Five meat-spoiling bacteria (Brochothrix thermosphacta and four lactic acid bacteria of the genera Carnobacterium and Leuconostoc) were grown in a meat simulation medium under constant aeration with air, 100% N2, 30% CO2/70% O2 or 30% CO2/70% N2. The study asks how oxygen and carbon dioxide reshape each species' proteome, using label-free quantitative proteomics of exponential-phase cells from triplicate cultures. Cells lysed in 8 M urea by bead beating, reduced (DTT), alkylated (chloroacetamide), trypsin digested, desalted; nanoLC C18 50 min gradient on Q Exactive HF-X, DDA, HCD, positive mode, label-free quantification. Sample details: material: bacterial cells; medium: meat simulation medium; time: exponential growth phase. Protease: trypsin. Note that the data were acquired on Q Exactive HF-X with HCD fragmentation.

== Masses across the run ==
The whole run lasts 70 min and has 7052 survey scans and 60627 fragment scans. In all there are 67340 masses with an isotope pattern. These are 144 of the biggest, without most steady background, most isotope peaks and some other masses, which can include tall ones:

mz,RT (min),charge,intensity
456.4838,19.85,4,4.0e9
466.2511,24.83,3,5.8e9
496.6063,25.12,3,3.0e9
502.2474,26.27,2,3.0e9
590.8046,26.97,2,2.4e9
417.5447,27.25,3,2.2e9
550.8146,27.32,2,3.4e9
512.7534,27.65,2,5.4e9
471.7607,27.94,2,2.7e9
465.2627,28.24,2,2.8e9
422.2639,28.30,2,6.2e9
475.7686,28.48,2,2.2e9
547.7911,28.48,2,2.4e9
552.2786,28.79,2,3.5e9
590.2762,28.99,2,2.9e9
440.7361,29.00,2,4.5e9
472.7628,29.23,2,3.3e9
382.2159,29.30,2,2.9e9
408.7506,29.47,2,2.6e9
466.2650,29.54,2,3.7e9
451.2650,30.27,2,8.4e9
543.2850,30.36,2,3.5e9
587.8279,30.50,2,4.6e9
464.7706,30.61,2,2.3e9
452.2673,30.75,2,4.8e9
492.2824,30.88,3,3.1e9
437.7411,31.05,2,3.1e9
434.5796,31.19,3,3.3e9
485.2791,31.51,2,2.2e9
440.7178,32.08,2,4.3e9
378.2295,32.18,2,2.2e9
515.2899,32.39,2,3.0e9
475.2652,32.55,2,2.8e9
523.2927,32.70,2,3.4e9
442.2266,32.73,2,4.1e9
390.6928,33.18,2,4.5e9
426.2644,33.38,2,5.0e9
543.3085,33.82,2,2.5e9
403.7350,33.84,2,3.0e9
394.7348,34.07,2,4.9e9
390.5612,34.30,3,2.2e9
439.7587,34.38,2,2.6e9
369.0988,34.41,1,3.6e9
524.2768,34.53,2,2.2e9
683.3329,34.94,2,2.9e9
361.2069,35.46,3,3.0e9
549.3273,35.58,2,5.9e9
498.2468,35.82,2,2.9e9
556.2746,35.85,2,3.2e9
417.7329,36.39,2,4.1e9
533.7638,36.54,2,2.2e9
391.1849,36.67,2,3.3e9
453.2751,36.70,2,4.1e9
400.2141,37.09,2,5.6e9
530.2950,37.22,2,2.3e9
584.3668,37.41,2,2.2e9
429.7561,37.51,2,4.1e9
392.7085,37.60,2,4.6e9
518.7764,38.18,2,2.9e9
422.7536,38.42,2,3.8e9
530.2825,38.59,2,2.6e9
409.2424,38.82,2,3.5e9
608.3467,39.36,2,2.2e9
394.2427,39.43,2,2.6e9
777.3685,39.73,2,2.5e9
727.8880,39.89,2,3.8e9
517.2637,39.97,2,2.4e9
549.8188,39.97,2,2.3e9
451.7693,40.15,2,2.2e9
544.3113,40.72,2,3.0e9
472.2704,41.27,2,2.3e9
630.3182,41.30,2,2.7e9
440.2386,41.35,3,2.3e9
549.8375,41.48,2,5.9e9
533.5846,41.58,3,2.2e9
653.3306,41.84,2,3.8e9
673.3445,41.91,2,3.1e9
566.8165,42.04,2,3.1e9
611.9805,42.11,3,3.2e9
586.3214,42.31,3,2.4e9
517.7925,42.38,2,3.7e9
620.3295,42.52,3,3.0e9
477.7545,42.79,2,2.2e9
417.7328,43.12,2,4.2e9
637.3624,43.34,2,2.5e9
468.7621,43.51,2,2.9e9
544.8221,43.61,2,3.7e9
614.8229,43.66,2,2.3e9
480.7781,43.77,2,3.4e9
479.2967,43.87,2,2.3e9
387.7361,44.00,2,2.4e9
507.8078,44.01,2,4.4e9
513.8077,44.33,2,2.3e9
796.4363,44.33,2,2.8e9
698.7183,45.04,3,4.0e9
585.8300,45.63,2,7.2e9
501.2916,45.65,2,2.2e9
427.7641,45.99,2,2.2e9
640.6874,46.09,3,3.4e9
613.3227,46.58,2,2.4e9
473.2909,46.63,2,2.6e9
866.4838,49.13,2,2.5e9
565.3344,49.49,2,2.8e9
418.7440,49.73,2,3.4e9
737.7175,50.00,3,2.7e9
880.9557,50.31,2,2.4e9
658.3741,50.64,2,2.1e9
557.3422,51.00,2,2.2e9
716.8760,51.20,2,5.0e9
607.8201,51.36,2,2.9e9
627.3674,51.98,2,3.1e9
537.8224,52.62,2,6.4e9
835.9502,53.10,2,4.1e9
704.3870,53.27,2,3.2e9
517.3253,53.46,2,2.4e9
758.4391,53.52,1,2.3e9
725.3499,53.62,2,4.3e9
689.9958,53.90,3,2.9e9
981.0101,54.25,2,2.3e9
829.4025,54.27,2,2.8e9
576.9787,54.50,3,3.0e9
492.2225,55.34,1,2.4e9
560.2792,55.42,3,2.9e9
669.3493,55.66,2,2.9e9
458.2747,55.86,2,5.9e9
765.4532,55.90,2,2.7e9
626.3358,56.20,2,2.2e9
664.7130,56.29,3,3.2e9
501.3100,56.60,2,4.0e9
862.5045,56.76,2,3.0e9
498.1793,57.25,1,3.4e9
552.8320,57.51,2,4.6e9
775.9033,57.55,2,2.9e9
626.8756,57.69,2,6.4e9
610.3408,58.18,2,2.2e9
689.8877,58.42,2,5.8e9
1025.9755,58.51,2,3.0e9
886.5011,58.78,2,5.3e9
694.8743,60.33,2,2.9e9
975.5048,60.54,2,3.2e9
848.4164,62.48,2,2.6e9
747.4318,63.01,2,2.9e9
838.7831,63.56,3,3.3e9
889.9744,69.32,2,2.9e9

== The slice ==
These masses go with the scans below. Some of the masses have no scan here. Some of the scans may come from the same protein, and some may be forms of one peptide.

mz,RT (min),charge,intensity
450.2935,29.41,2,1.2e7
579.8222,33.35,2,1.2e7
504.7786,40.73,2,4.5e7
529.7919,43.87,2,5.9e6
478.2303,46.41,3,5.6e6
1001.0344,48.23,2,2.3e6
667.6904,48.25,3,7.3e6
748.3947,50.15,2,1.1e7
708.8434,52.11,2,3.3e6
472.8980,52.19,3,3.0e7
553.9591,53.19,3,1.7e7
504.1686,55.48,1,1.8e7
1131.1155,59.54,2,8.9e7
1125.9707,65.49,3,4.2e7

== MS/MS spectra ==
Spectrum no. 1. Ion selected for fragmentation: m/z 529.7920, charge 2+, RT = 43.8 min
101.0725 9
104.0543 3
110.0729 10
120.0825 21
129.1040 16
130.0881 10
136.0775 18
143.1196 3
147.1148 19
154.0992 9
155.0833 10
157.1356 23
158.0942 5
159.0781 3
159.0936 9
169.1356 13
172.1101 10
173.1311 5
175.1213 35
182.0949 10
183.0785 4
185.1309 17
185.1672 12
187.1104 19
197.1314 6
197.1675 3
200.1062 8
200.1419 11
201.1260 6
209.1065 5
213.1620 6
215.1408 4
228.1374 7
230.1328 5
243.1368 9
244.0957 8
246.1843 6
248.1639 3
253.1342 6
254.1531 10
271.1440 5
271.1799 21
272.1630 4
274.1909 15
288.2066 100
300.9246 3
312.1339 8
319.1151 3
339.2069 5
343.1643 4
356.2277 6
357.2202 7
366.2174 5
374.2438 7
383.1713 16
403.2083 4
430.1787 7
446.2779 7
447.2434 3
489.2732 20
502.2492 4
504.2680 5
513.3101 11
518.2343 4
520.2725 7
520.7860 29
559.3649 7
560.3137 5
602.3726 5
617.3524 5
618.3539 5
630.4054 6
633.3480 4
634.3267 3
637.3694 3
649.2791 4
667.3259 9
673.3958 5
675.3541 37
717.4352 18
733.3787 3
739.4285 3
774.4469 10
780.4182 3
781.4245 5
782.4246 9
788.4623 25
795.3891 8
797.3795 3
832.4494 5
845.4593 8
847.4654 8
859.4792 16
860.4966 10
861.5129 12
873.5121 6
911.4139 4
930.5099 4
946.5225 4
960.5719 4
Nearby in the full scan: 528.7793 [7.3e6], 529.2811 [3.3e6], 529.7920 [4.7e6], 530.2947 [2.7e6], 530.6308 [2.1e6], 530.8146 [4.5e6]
Leading candidate: QAALWDQVK (0.99)
From: Phosphate ABC transporter ATP-binding protein (pstB, A0AB35FYI5)
Peak labels: 101.0725 (a1), 129.1040 (y1-18), 130.0881 (y1-17), 147.1148 (y1), 159.0936 (immonium W), 172.1101 (a2), 182.0949 (b2-18), 183.0785 (b2-17), 200.1062 (b2), 246.1843 (y2), 253.1342 (b3-18), 271.1440 (b3), 343.1643 (internal DQV), 357.2202 (y3-17), 366.2174 (b4-18), 374.2438 (y3), 430.1787 (internal WDQ), 489.2732 (y4), 520.7860 (prec-18^2), 667.3259 (b6-18), 675.3541 (y5), 795.3891 (b7-18), 859.4792 (y7), 930.5099 (y8)
Probably co-isolated: ASIASAIAVTR, 2+, precursor 530.32. Ions: 159.0781 (b2), 175.1213 (y1), 272.1630 (b3), 446.2779 (y4), 559.3649 (y5), 630.4054 (y6), 717.4352 (y7)

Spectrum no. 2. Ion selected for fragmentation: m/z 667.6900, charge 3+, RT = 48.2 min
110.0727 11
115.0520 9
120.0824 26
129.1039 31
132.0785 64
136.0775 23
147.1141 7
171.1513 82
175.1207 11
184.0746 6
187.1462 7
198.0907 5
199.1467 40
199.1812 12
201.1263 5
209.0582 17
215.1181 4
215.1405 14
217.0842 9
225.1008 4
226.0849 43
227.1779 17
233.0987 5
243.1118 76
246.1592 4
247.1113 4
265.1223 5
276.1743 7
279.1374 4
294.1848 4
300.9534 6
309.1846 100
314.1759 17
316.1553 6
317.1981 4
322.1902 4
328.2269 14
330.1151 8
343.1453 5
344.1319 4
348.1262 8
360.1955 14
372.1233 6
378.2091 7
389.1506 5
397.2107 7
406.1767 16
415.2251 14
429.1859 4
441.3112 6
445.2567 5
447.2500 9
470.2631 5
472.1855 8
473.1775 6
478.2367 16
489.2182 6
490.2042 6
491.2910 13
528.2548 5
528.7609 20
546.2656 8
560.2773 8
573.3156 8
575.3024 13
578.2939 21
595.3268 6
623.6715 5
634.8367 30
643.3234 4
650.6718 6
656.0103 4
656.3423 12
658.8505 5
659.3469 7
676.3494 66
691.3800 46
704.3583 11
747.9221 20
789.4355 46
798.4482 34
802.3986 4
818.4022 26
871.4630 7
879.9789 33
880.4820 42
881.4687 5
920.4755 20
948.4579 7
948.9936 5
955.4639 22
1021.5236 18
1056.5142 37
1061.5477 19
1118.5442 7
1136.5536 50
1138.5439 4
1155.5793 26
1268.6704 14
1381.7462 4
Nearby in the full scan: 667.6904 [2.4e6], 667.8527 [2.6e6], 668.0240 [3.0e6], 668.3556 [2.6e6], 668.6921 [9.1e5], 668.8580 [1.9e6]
Leading candidate: NQYTIIIVTHNMQQAAR (0.99)
From: Phosphate ABC transporter ATP-binding protein (pstB, A0AB35FYI5)
Peak labels: 110.0727 (immonium H), 136.0775 (immonium Y), 175.1207 (y1), 215.1181 (a2), 225.1008 (b2-18), 226.0849 (b2-17), 243.1118 (b2), 246.1592 (y2), 317.1981 (y3), 328.2269 (internal TII), 360.1955 (internal YTI-18), 378.2091 (internal YTI), 389.1506 (b3-17), 406.1767 (b3), 441.3112 (internal TIII), 445.2567 (y4), 478.2367 (y8^2), 489.2182 (b4-18), 490.2042 (b4-17), 491.2910 (internal YTII), 528.7609 (y9^2), 573.3156 (y5), 578.2939 (y10^2), 634.8367 (y11^2), 691.3800 (y12^2), 704.3583 (y6), 747.9221 (y13^2), 789.4355 (y14-18^2), 798.4482 (y14^2), 818.4022 (y7), 871.4630 (y15-17^2), 879.9789 (y15^2), 880.4820 (y15^2 13C), 955.4639 (y8), 1056.5142 (y9), 1155.5793 (y10), 1268.6704 (y11), 1381.7462 (y12)
Probably co-isolated: VVDTM[Oxidation]ITQHFK, 2+, precursor 667.85. Ions: 147.1141 (y1), 199.1467 (b2), 294.1848 (y2), 314.1759 (b3), 415.2251 (b4), 920.4755 (y7), 1021.5236 (y8), 1136.5536 (y9)

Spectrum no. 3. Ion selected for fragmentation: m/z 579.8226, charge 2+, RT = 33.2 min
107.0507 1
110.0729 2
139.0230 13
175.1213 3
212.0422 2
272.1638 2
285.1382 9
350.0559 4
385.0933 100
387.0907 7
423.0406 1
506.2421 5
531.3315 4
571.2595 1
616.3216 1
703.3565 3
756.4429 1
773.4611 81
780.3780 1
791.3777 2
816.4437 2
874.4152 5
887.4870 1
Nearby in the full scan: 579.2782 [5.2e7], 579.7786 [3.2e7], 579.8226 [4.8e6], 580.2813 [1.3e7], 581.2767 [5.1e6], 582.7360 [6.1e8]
Leading candidate: SALALSGGQAQR (0.90)
From: Phosphate ABC transporter ATP-binding protein (pstB, A0AB35FYI5)
Peak labels: 175.1213 (y1), 272.1638 (b3), 616.3216 (y6), 703.3565 (y7), 816.4437 (y8), 887.4870 (y9)

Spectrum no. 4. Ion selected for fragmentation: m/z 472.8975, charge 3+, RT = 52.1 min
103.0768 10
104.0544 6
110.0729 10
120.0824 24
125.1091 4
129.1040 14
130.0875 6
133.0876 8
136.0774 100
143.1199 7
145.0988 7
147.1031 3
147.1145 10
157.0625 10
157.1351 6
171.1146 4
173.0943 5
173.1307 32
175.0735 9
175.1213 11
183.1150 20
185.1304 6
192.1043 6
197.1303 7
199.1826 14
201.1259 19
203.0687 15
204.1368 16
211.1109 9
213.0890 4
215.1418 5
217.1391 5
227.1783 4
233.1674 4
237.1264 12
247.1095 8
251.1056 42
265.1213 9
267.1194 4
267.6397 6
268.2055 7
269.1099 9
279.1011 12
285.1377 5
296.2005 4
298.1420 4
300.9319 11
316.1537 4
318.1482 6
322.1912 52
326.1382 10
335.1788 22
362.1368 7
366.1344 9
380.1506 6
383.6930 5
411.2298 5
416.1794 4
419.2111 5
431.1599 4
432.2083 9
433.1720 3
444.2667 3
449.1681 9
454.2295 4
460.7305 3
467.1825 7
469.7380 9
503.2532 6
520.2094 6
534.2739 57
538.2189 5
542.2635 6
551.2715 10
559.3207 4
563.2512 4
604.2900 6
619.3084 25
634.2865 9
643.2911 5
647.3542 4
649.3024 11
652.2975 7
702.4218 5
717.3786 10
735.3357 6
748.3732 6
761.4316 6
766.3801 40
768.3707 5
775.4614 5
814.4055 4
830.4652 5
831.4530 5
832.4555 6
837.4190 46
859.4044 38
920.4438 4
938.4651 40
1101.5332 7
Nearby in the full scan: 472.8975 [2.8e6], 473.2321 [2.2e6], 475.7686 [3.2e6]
Leading candidate: ISDYTAFFHMGK (0.99)
From: Phosphate ABC transporter ATP-binding protein (pstB, A0AB35FYI5)
Peak labels: 104.0544 (immonium M), 110.0729 (immonium H), 120.0824 (immonium F), 129.1040 (y1-18), 130.0875 (y1-17), 136.0774 (immonium Y), 145.0988 (internal TA-28), 147.1145 (y1), 173.0943 (internal TA), 173.1307 (a2), 175.0735 (internal SD-28), 183.1150 (b2-18), 201.1259 (b2), 203.0687 (internal SD), 204.1368 (y2), 237.1264 (internal YT-28), 247.1095 (internal YT-18), 251.1056 (internal DY-28), 265.1213 (internal YT), 269.1099 (internal HM), 279.1011 (internal DY), 285.1377 (internal FH), 298.1420 (b3-18), 316.1537 (b3), 318.1482 (y3-17), 335.1788 (y3), 362.1368 (internal DYT-18), 366.1344 (internal SDY), 380.1506 (internal DYT), 383.6930 (y6^2), 416.1794 (internal FHM), 419.2111 (y7^2), 432.2083 (internal FFH), 454.2295 (y4-18), 460.7305 (y8-18^2), 467.1825 (internal SDYT), 469.7380 (y8^2), 542.2635 (y9-18^2), 551.2715 (y9^2), 563.2512 (internal FFHM), 619.3084 (y5), 643.2911 (y11-18^2), 652.2975 (y11^2), 766.3801 (y6), 837.4190 (y7), 938.4651 (y8), 1101.5332 (y9)

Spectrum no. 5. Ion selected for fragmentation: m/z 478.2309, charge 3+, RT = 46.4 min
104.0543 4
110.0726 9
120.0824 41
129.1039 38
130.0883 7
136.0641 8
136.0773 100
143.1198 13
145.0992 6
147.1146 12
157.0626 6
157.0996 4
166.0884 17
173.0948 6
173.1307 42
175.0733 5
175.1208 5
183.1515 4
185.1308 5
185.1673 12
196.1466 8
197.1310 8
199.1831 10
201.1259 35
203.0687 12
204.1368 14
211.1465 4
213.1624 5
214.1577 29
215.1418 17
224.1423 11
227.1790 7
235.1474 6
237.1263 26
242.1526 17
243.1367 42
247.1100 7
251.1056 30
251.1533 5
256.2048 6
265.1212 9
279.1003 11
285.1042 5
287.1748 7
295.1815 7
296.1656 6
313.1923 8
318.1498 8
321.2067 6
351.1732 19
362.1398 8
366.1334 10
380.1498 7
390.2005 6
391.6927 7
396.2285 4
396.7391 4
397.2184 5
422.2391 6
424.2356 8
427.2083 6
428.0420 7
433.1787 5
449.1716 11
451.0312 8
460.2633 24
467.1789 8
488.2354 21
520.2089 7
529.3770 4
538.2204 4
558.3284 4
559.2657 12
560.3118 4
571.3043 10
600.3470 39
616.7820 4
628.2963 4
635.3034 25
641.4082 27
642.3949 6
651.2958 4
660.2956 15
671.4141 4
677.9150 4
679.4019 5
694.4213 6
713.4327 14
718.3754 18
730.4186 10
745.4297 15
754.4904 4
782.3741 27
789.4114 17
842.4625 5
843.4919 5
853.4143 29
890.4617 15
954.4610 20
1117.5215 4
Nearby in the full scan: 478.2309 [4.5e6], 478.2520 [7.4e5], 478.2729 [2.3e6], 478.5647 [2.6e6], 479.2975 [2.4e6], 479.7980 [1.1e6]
Compared with scan 4, the neutral mass is about 16.00 Da heavier. The peaks in common include scan 4's b2, y1 and y2. Moved by the same mass, divided by the ion's charge: that scan's y3 to 351.1732, y5 to 635.3034, y6 to 782.3741, y6^2 to 391.6927, y7 to 853.4143.
Leading candidate: ISDYTAFFHM[Oxidation]GK (0.99)
From: Phosphate ABC transporter ATP-binding protein (pstB, A0AB35FYI5)
Peak labels: 104.0543 (immonium M), 110.0726 (immonium H), 120.0824 (immonium F), 129.1039 (y1-18), 130.0883 (y1-17), 136.0773 (immonium Y), 147.1146 (y1), 173.1307 (a2), 201.1259 (b2), 204.1368 (y2), 287.1748 (y3-64), 351.1732 (y3), 362.1398 (internal DYT-18), 366.1334 (internal SDY), 380.1498 (internal DYT), 391.6927 (y6^2), 424.2356 (y4-64), 427.2083 (y7^2), 467.1789 (internal SDYT), 488.2354 (y4), 559.2657 (y9^2), 571.3043 (y5-64), 616.7820 (y10^2), 628.2963 (y11-64^2), 635.3034 (y5), 660.2956 (y11^2), 718.3754 (y6-64), 782.3741 (y6), 789.4114 (y7-64), 853.4143 (y7), 890.4617 (y8-64), 954.4610 (y8), 1117.5215 (y9)

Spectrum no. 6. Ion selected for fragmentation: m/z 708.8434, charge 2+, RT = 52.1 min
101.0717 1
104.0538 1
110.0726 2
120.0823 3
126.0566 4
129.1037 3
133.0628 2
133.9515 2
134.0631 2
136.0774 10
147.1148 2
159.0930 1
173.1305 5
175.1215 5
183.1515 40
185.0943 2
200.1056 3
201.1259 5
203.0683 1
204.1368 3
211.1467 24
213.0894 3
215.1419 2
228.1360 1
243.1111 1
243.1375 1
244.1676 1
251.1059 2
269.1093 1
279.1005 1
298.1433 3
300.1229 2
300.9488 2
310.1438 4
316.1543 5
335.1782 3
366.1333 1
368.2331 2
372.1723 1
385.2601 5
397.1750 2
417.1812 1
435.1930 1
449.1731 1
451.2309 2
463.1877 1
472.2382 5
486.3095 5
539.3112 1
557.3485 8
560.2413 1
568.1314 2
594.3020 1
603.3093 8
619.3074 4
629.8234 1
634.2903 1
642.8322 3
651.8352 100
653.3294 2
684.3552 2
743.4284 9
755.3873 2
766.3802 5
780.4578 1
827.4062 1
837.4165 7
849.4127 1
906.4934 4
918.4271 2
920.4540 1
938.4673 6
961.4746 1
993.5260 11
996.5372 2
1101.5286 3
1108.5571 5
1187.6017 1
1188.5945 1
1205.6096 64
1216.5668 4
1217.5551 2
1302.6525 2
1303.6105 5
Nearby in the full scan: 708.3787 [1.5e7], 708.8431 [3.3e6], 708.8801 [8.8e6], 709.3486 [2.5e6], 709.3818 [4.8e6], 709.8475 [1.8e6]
Same neutral mass as scan 4, in a different charge state and at about the same time. Recurring here: that scan's y1, y2, y3, y5, y6, y7, y8 and y9.
Leading candidate: ISDYTAFFHMGK (0.99)
From: Phosphate ABC transporter ATP-binding protein (pstB, A0AB35FYI5)
Peak labels: 104.0538 (immonium M), 110.0726 (immonium H), 120.0823 (immonium F), 129.1037 (y1-18), 136.0774 (immonium Y), 147.1148 (y1), 173.1305 (a2), 201.1259 (b2), 204.1368 (y2), 298.1433 (b3-18), 316.1543 (b3), 335.1782 (y3), 472.2382 (y4), 619.3074 (y5), 766.3802 (y6), 837.4165 (y7), 920.4540 (y8-18), 938.4673 (y8), 1101.5286 (y9), 1216.5668 (y10)
Probably co-isolated: LPPDSYWATPLR, 2+, precursor 708.38. Ions: 175.1215 (y1), 211.1467 (b2), 385.2601 (y3), 486.3095 (y4), 557.3485 (y5), 743.4284 (y6), 906.4934 (y7), 993.5260 (y8), 1108.5571 (y9), 1205.6096 (y10)

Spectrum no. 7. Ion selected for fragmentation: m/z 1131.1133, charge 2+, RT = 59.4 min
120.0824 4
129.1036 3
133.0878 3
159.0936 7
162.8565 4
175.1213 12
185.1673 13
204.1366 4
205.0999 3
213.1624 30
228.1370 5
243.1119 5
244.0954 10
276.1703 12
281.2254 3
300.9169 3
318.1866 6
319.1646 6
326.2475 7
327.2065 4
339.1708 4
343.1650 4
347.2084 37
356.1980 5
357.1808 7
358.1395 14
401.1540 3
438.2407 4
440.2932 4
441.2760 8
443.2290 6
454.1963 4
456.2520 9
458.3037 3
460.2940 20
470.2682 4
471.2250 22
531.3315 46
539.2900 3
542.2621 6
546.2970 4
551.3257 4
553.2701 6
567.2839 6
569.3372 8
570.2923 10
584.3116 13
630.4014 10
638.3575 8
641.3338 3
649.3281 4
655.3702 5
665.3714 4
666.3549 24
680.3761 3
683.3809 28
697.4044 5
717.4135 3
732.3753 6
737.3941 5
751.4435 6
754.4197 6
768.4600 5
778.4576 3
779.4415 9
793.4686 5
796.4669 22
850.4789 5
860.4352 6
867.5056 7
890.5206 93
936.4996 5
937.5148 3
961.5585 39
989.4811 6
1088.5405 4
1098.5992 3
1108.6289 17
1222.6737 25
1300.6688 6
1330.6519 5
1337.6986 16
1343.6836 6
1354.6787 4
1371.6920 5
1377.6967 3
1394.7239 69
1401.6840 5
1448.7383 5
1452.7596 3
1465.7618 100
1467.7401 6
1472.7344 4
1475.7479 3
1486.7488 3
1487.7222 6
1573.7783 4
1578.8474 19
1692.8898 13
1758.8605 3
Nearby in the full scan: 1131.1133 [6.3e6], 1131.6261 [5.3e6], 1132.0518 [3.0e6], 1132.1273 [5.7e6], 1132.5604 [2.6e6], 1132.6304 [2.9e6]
Leading candidate: VLIDQNIAGDNFAPYVAIATR (0.99)
From: YueI family protein (KII88_08665, A0AB35G1M2)
Peak labels: 120.0824 (immonium F), 175.1213 (y1), 185.1673 (a2), 213.1624 (b2), 228.1370 (internal NI), 243.1119 (internal QN), 244.0954 (internal DQ), 276.1703 (y2), 326.2475 (b3), 347.2084 (y3), 356.1980 (internal QNI), 357.1808 (internal IDQ), 358.1395 (internal DQN), 441.2760 (b4), 460.2940 (y4), 470.2682 (internal LIDQ), 471.2250 (internal IDQN), 531.3315 (y5), 551.3257 (b5-18), 569.3372 (b5), 630.4014 (y6), 665.3714 (b6-18), 666.3549 (b6-17), 683.3809 (b6), 778.4576 (b7-18), 779.4415 (b7-17), 793.4686 (y7), 796.4669 (b7), 850.4789 (b8-17), 867.5056 (b8), 890.5206 (y8), 961.5585 (y9), 1108.6289 (y10), 1222.6737 (y11), 1300.6688 (b12), 1337.6986 (y12), 1354.6787 (b13-17), 1377.6967 (y13-17), 1394.7239 (y13), 1448.7383 (y14-17), 1465.7618 (y14), 1578.8474 (y15), 1692.8898 (y16)

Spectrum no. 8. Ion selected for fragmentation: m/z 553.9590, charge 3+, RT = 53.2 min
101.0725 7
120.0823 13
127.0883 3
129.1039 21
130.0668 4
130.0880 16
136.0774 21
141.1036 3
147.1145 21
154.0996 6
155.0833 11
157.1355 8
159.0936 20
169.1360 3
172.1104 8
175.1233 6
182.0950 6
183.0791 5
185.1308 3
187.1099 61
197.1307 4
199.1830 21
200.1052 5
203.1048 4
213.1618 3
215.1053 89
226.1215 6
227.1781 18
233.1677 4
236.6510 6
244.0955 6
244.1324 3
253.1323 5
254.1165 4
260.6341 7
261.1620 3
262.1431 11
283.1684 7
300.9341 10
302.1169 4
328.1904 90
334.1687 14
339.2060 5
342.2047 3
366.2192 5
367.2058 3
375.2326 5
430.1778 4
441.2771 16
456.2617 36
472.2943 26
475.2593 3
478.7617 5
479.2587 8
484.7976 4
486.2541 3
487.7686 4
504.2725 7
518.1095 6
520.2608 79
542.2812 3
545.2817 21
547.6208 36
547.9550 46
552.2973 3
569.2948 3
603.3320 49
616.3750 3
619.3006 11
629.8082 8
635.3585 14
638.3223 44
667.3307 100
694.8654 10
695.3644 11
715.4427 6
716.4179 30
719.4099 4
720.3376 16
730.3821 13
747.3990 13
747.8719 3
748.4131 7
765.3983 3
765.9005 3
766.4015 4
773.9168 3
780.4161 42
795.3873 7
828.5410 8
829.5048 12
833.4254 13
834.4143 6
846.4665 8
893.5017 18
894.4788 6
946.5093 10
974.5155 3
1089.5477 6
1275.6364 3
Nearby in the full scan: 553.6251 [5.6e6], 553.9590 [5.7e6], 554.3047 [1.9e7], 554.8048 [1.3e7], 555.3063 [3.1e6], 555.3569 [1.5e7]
Leading candidate: QAALWDQVKDELDK as its M+1 isotope (0.99)
From: Phosphate ABC transporter ATP-binding protein (pstB, A0AB35FYI5)
Peak labels: 101.0725 (a1), 129.1039 (y1-18), 130.0880 (y1-17), 147.1145 (y1), 159.0936 (immonium W), 172.1104 (a2), 182.0950 (b2-18), 183.0791 (b2-17), 200.1052 (b2), 244.1324 (y2-18), 253.1323 (b3-18), 254.1165 (b3-17), 262.1431 (y2), 366.2192 (b4-18), 367.2058 (b4-17), 375.2326 (y3), 430.1778 (internal WDQ), 478.7617 (y8-18^2), 479.2587 (y8-17^2), 487.7686 (y8^2), 504.2725 (y4), 545.2817 (y9^2), 547.6208 (prec-18^3), 547.9550 (prec-18^3 13C), 552.2973 (b5-18), 569.2948 (b10-18^2), 619.3006 (y5), 629.8082 (y10-17^2), 638.3223 (y10^2), 667.3307 (b6-18), 694.8654 (y11^2), 695.3644 (y11^2 13C), 730.3821 (y12^2), 747.3990 (y6), 747.8719 (b13-18^2), 765.9005 (y13^2), 766.4015 (y13^2 13C), 795.3873 (b7-18), 846.4665 (y7), 1089.5477 (y9), 1275.6364 (y10)

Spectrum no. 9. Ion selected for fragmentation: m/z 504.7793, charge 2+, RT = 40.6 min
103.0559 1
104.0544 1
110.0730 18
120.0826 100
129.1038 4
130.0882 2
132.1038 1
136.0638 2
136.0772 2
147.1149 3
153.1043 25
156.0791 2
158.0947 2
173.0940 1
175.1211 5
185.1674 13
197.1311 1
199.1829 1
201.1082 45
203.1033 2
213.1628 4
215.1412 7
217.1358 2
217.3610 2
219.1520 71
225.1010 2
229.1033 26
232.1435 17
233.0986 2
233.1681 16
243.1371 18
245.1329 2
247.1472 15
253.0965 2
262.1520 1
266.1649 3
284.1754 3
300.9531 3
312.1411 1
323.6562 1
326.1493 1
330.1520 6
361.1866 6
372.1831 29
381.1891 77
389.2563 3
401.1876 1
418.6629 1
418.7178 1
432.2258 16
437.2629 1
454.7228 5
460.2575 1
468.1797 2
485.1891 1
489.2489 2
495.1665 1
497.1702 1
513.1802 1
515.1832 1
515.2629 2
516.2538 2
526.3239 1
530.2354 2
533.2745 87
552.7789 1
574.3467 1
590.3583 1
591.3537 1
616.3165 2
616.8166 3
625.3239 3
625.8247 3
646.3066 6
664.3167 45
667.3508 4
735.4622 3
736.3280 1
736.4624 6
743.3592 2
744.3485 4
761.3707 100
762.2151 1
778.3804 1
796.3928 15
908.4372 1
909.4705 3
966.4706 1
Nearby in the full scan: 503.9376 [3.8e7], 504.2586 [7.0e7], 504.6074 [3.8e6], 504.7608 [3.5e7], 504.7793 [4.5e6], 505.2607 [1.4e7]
Leading candidate: VIEYDLTR (0.70)
From: Phosphate ABC transporter ATP-binding protein (pstB, A0AB35FYI5), if the peptide is right
Peak labels: 136.0772 (immonium Y), 158.0947 (y1-17), 175.1211 (y1), 185.1674 (a2), 213.1628 (b2), 389.2563 (y3), 667.3508 (y5), 778.3804 (y6-18), 796.3928 (y6)
Probably co-isolated: VFPMTAEGR, 2+, precursor 504.26. Ions: 232.1435 (y2), 247.1472 (b2), 361.1866 (y3), 432.2258 (y4), 533.2745 (y5), 664.3167 (y6), 761.3707 (y7), 908.4372 (y8)

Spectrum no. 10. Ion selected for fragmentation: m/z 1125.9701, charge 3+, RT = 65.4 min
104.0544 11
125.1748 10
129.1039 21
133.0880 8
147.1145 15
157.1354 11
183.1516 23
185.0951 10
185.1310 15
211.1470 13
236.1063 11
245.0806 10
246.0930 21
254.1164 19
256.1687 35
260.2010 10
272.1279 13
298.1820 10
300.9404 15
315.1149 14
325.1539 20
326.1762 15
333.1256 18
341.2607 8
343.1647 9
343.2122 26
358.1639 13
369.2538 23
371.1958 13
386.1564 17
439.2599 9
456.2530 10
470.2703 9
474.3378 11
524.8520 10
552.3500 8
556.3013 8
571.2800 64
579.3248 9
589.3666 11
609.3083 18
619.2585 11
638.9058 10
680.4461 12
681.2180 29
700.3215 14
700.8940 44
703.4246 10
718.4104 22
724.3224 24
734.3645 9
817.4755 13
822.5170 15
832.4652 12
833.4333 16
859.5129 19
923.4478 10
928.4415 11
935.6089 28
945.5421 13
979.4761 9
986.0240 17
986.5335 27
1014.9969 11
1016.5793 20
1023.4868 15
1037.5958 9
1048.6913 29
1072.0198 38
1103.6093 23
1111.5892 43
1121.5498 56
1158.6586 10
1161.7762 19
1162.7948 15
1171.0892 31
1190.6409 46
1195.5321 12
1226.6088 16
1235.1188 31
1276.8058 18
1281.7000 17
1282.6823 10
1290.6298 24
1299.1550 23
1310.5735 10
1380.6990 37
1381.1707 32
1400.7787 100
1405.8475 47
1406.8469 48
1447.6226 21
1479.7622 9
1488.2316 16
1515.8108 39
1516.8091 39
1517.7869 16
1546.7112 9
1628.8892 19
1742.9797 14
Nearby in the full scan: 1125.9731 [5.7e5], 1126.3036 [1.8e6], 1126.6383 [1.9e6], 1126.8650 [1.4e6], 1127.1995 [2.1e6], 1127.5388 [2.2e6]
Leading candidate: ALALKPDILLLDEPSSALDPISSAQVEDTLLK (0.99)
From: Phosphate ABC transporter ATP-binding protein (pstB, A0AB35FYI5)
Peak labels: 129.1039 (y1-18), 147.1145 (y1), 157.1354 (a2), 185.1310 (b2), 254.1164 (internal PSS-18), 256.1687 (b3), 260.2010 (y2), 272.1279 (internal PSS), 298.1820 (internal PIS), 326.1762 (internal PDI), 341.2607 (a4), 343.1647 (internal PSSA), 358.1639 (internal LDE), 369.2538 (b4), 439.2599 (internal PDIL), 456.2530 (internal PSSAL), 474.3378 (y4), 524.8520 (b10^2), 552.3500 (internal PDILL), 571.2800 (internal PSSALD), 589.3666 (y5), 638.9058 (b12^2), 700.8940 (y13^2), 703.4246 (b13^2), 718.4104 (y6), 817.4755 (y7), 822.5170 (b8), 935.6089 (b9), 945.5421 (y8), 986.0240 (y19^2), 986.5335 (y19^2 13C), 1016.5793 (y9), 1048.6913 (b10), 1103.6093 (y10), 1161.7762 (b11), 1190.6409 (y11), 1276.8058 (b12), 1400.7787 (y13), 1405.8475 (b13), 1406.8469 (b13 13C), 1515.8108 (y14), 1516.8091 (y14 13C), 1628.8892 (y15)

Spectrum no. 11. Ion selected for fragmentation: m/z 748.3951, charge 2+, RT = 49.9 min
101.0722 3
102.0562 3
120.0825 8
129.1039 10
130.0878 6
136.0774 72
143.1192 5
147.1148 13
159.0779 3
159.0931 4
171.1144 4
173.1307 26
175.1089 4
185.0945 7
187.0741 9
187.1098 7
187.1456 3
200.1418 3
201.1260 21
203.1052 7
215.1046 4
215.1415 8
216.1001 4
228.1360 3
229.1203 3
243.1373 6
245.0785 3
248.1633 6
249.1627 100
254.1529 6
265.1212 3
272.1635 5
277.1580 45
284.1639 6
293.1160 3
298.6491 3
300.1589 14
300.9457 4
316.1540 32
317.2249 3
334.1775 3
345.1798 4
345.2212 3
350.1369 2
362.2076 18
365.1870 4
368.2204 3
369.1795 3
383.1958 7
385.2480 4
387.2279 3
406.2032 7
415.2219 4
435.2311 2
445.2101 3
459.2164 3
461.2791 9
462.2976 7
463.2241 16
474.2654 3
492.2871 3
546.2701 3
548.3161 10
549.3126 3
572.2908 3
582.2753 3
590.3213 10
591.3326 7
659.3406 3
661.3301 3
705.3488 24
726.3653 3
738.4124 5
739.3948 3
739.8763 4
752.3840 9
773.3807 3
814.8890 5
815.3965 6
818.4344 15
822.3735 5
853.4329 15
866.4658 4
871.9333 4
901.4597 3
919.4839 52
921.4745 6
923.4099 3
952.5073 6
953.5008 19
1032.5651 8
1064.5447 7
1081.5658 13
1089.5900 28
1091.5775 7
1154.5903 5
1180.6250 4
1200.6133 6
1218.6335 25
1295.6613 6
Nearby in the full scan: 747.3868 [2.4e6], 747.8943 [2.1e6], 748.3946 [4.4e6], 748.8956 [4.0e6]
Leading candidate: SLDVQSQFETTLK (0.99)
From: YueI family protein (KII88_08665, A0AB35G1M2)
Peak labels: 101.0722 (immonium Q), 102.0562 (immonium E), 120.0825 (immonium F), 129.1039 (y1-18), 130.0878 (y1-17), 147.1148 (y1), 173.1307 (a2), 201.1260 (b2), 316.1540 (b3), 387.2279 (a4), 415.2219 (b4), 462.2976 (y4), 591.3326 (y5), 738.4124 (y6), 739.3948 (prec-18^2), 739.8763 (prec-17^2), 866.4658 (y7), 953.5008 (y8), 1064.5447 (y9-17), 1081.5658 (y9), 1180.6250 (y10), 1295.6613 (y11)
Probably co-isolated: YLEGITIDEVNTK, 2+, precursor 747.90. Ions: 248.1633 (y2), 277.1580 (b2), 362.2076 (y3), 406.2032 (b3), 461.2791 (y4), 463.2241 (b4), 590.3213 (y5), 705.3488 (y6), 818.4344 (y7), 919.4839 (y8), 1032.5651 (y9), 1089.5900 (y10), 1218.6335 (y11)

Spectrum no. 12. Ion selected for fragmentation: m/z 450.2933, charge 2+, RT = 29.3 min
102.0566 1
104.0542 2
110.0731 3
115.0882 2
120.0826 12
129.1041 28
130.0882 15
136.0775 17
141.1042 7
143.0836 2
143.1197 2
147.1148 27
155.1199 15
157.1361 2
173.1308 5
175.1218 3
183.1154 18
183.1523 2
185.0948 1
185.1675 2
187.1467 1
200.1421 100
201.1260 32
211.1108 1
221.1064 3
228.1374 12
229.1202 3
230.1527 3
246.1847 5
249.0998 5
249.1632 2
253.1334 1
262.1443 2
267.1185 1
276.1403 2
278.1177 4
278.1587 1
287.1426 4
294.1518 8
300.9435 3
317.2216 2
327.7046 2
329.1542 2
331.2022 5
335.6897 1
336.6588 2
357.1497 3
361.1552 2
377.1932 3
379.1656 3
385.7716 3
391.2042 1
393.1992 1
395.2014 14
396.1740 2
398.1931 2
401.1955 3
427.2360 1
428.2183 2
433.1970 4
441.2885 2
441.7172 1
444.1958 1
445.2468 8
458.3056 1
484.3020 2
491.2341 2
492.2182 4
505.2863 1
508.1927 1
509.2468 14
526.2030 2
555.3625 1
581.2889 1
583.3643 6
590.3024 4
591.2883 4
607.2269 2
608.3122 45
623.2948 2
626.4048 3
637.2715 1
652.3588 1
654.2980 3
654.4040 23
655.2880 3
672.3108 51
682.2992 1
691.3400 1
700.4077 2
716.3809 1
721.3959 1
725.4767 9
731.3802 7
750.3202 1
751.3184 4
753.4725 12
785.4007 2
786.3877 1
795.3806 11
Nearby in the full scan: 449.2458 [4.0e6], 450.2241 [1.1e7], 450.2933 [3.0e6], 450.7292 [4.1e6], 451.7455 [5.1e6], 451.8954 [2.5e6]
Leading candidate: ERVVVAVK (0.85)
From: YueI family protein (KII88_08665, A0AB35G1M2)
Peak labels: 102.0566 (a1), 129.1041 (y1-18), 130.0882 (y1-17), 147.1148 (y1), 246.1847 (y2), 317.2216 (y3), 327.7046 (b6^2), 385.7716 (y7^2), 441.2885 (prec-18^2), 583.3643 (b5), 626.4048 (a6), 654.4040 (b6), 725.4767 (a7), 753.4725 (b7)
Probably co-isolated: NIYNTM[Oxidation]K, 2+, precursor 450.22. Ions: 228.1374 (b2), 294.1518 (y2), 391.2042 (b3), 395.2014 (y3), 509.2468 (y4), 672.3108 (y5), 785.4007 (y6)

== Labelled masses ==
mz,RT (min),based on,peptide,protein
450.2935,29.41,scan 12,ERVVVAVK,YueI family protein (A0AB35G1M2)
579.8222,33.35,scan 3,SALALSGGQAQR,pstB
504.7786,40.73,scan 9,VIEYDLTR (uncertain),"pstB, if the peptide is right"
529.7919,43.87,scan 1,QAALWDQVK,pstB
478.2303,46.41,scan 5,ISDYTAFFHM[Oxidation]GK,pstB
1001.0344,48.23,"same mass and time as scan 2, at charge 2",NQYTIIIVTHNMQQAAR,pstB
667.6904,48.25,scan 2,NQYTIIIVTHNMQQAAR,pstB
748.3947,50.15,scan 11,SLDVQSQFETTLK,YueI family protein (A0AB35G1M2)
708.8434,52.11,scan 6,ISDYTAFFHMGK,pstB
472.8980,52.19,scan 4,ISDYTAFFHMGK,pstB
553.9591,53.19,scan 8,QAALWDQVKDELDK as its M+1 isotope,pstB
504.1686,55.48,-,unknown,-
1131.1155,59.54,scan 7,VLIDQNIAGDNFAPYVAIATR,YueI family protein (A0AB35G1M2)
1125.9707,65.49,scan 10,ALALKPDILLLDEPSSALDPISSAQVEDTLLK,pstB

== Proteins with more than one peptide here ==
- Scans 1, 2, 3, 4, 5, 6, 8 and 10: 6 peptides of Phosphate ABC transporter ATP-binding protein (pstB, A0AB35FYI5). These scans cover residues 158-183, 189-220 and 223-251 of its 279 residues. Scan 9 may belong here too.
- Scans 7, 11 and 12: 3 peptides of YueI family protein (KII88_08665, A0AB35G1M2). These scans cover residues 32-39, 45-57 and 64-84 of its 123 residues.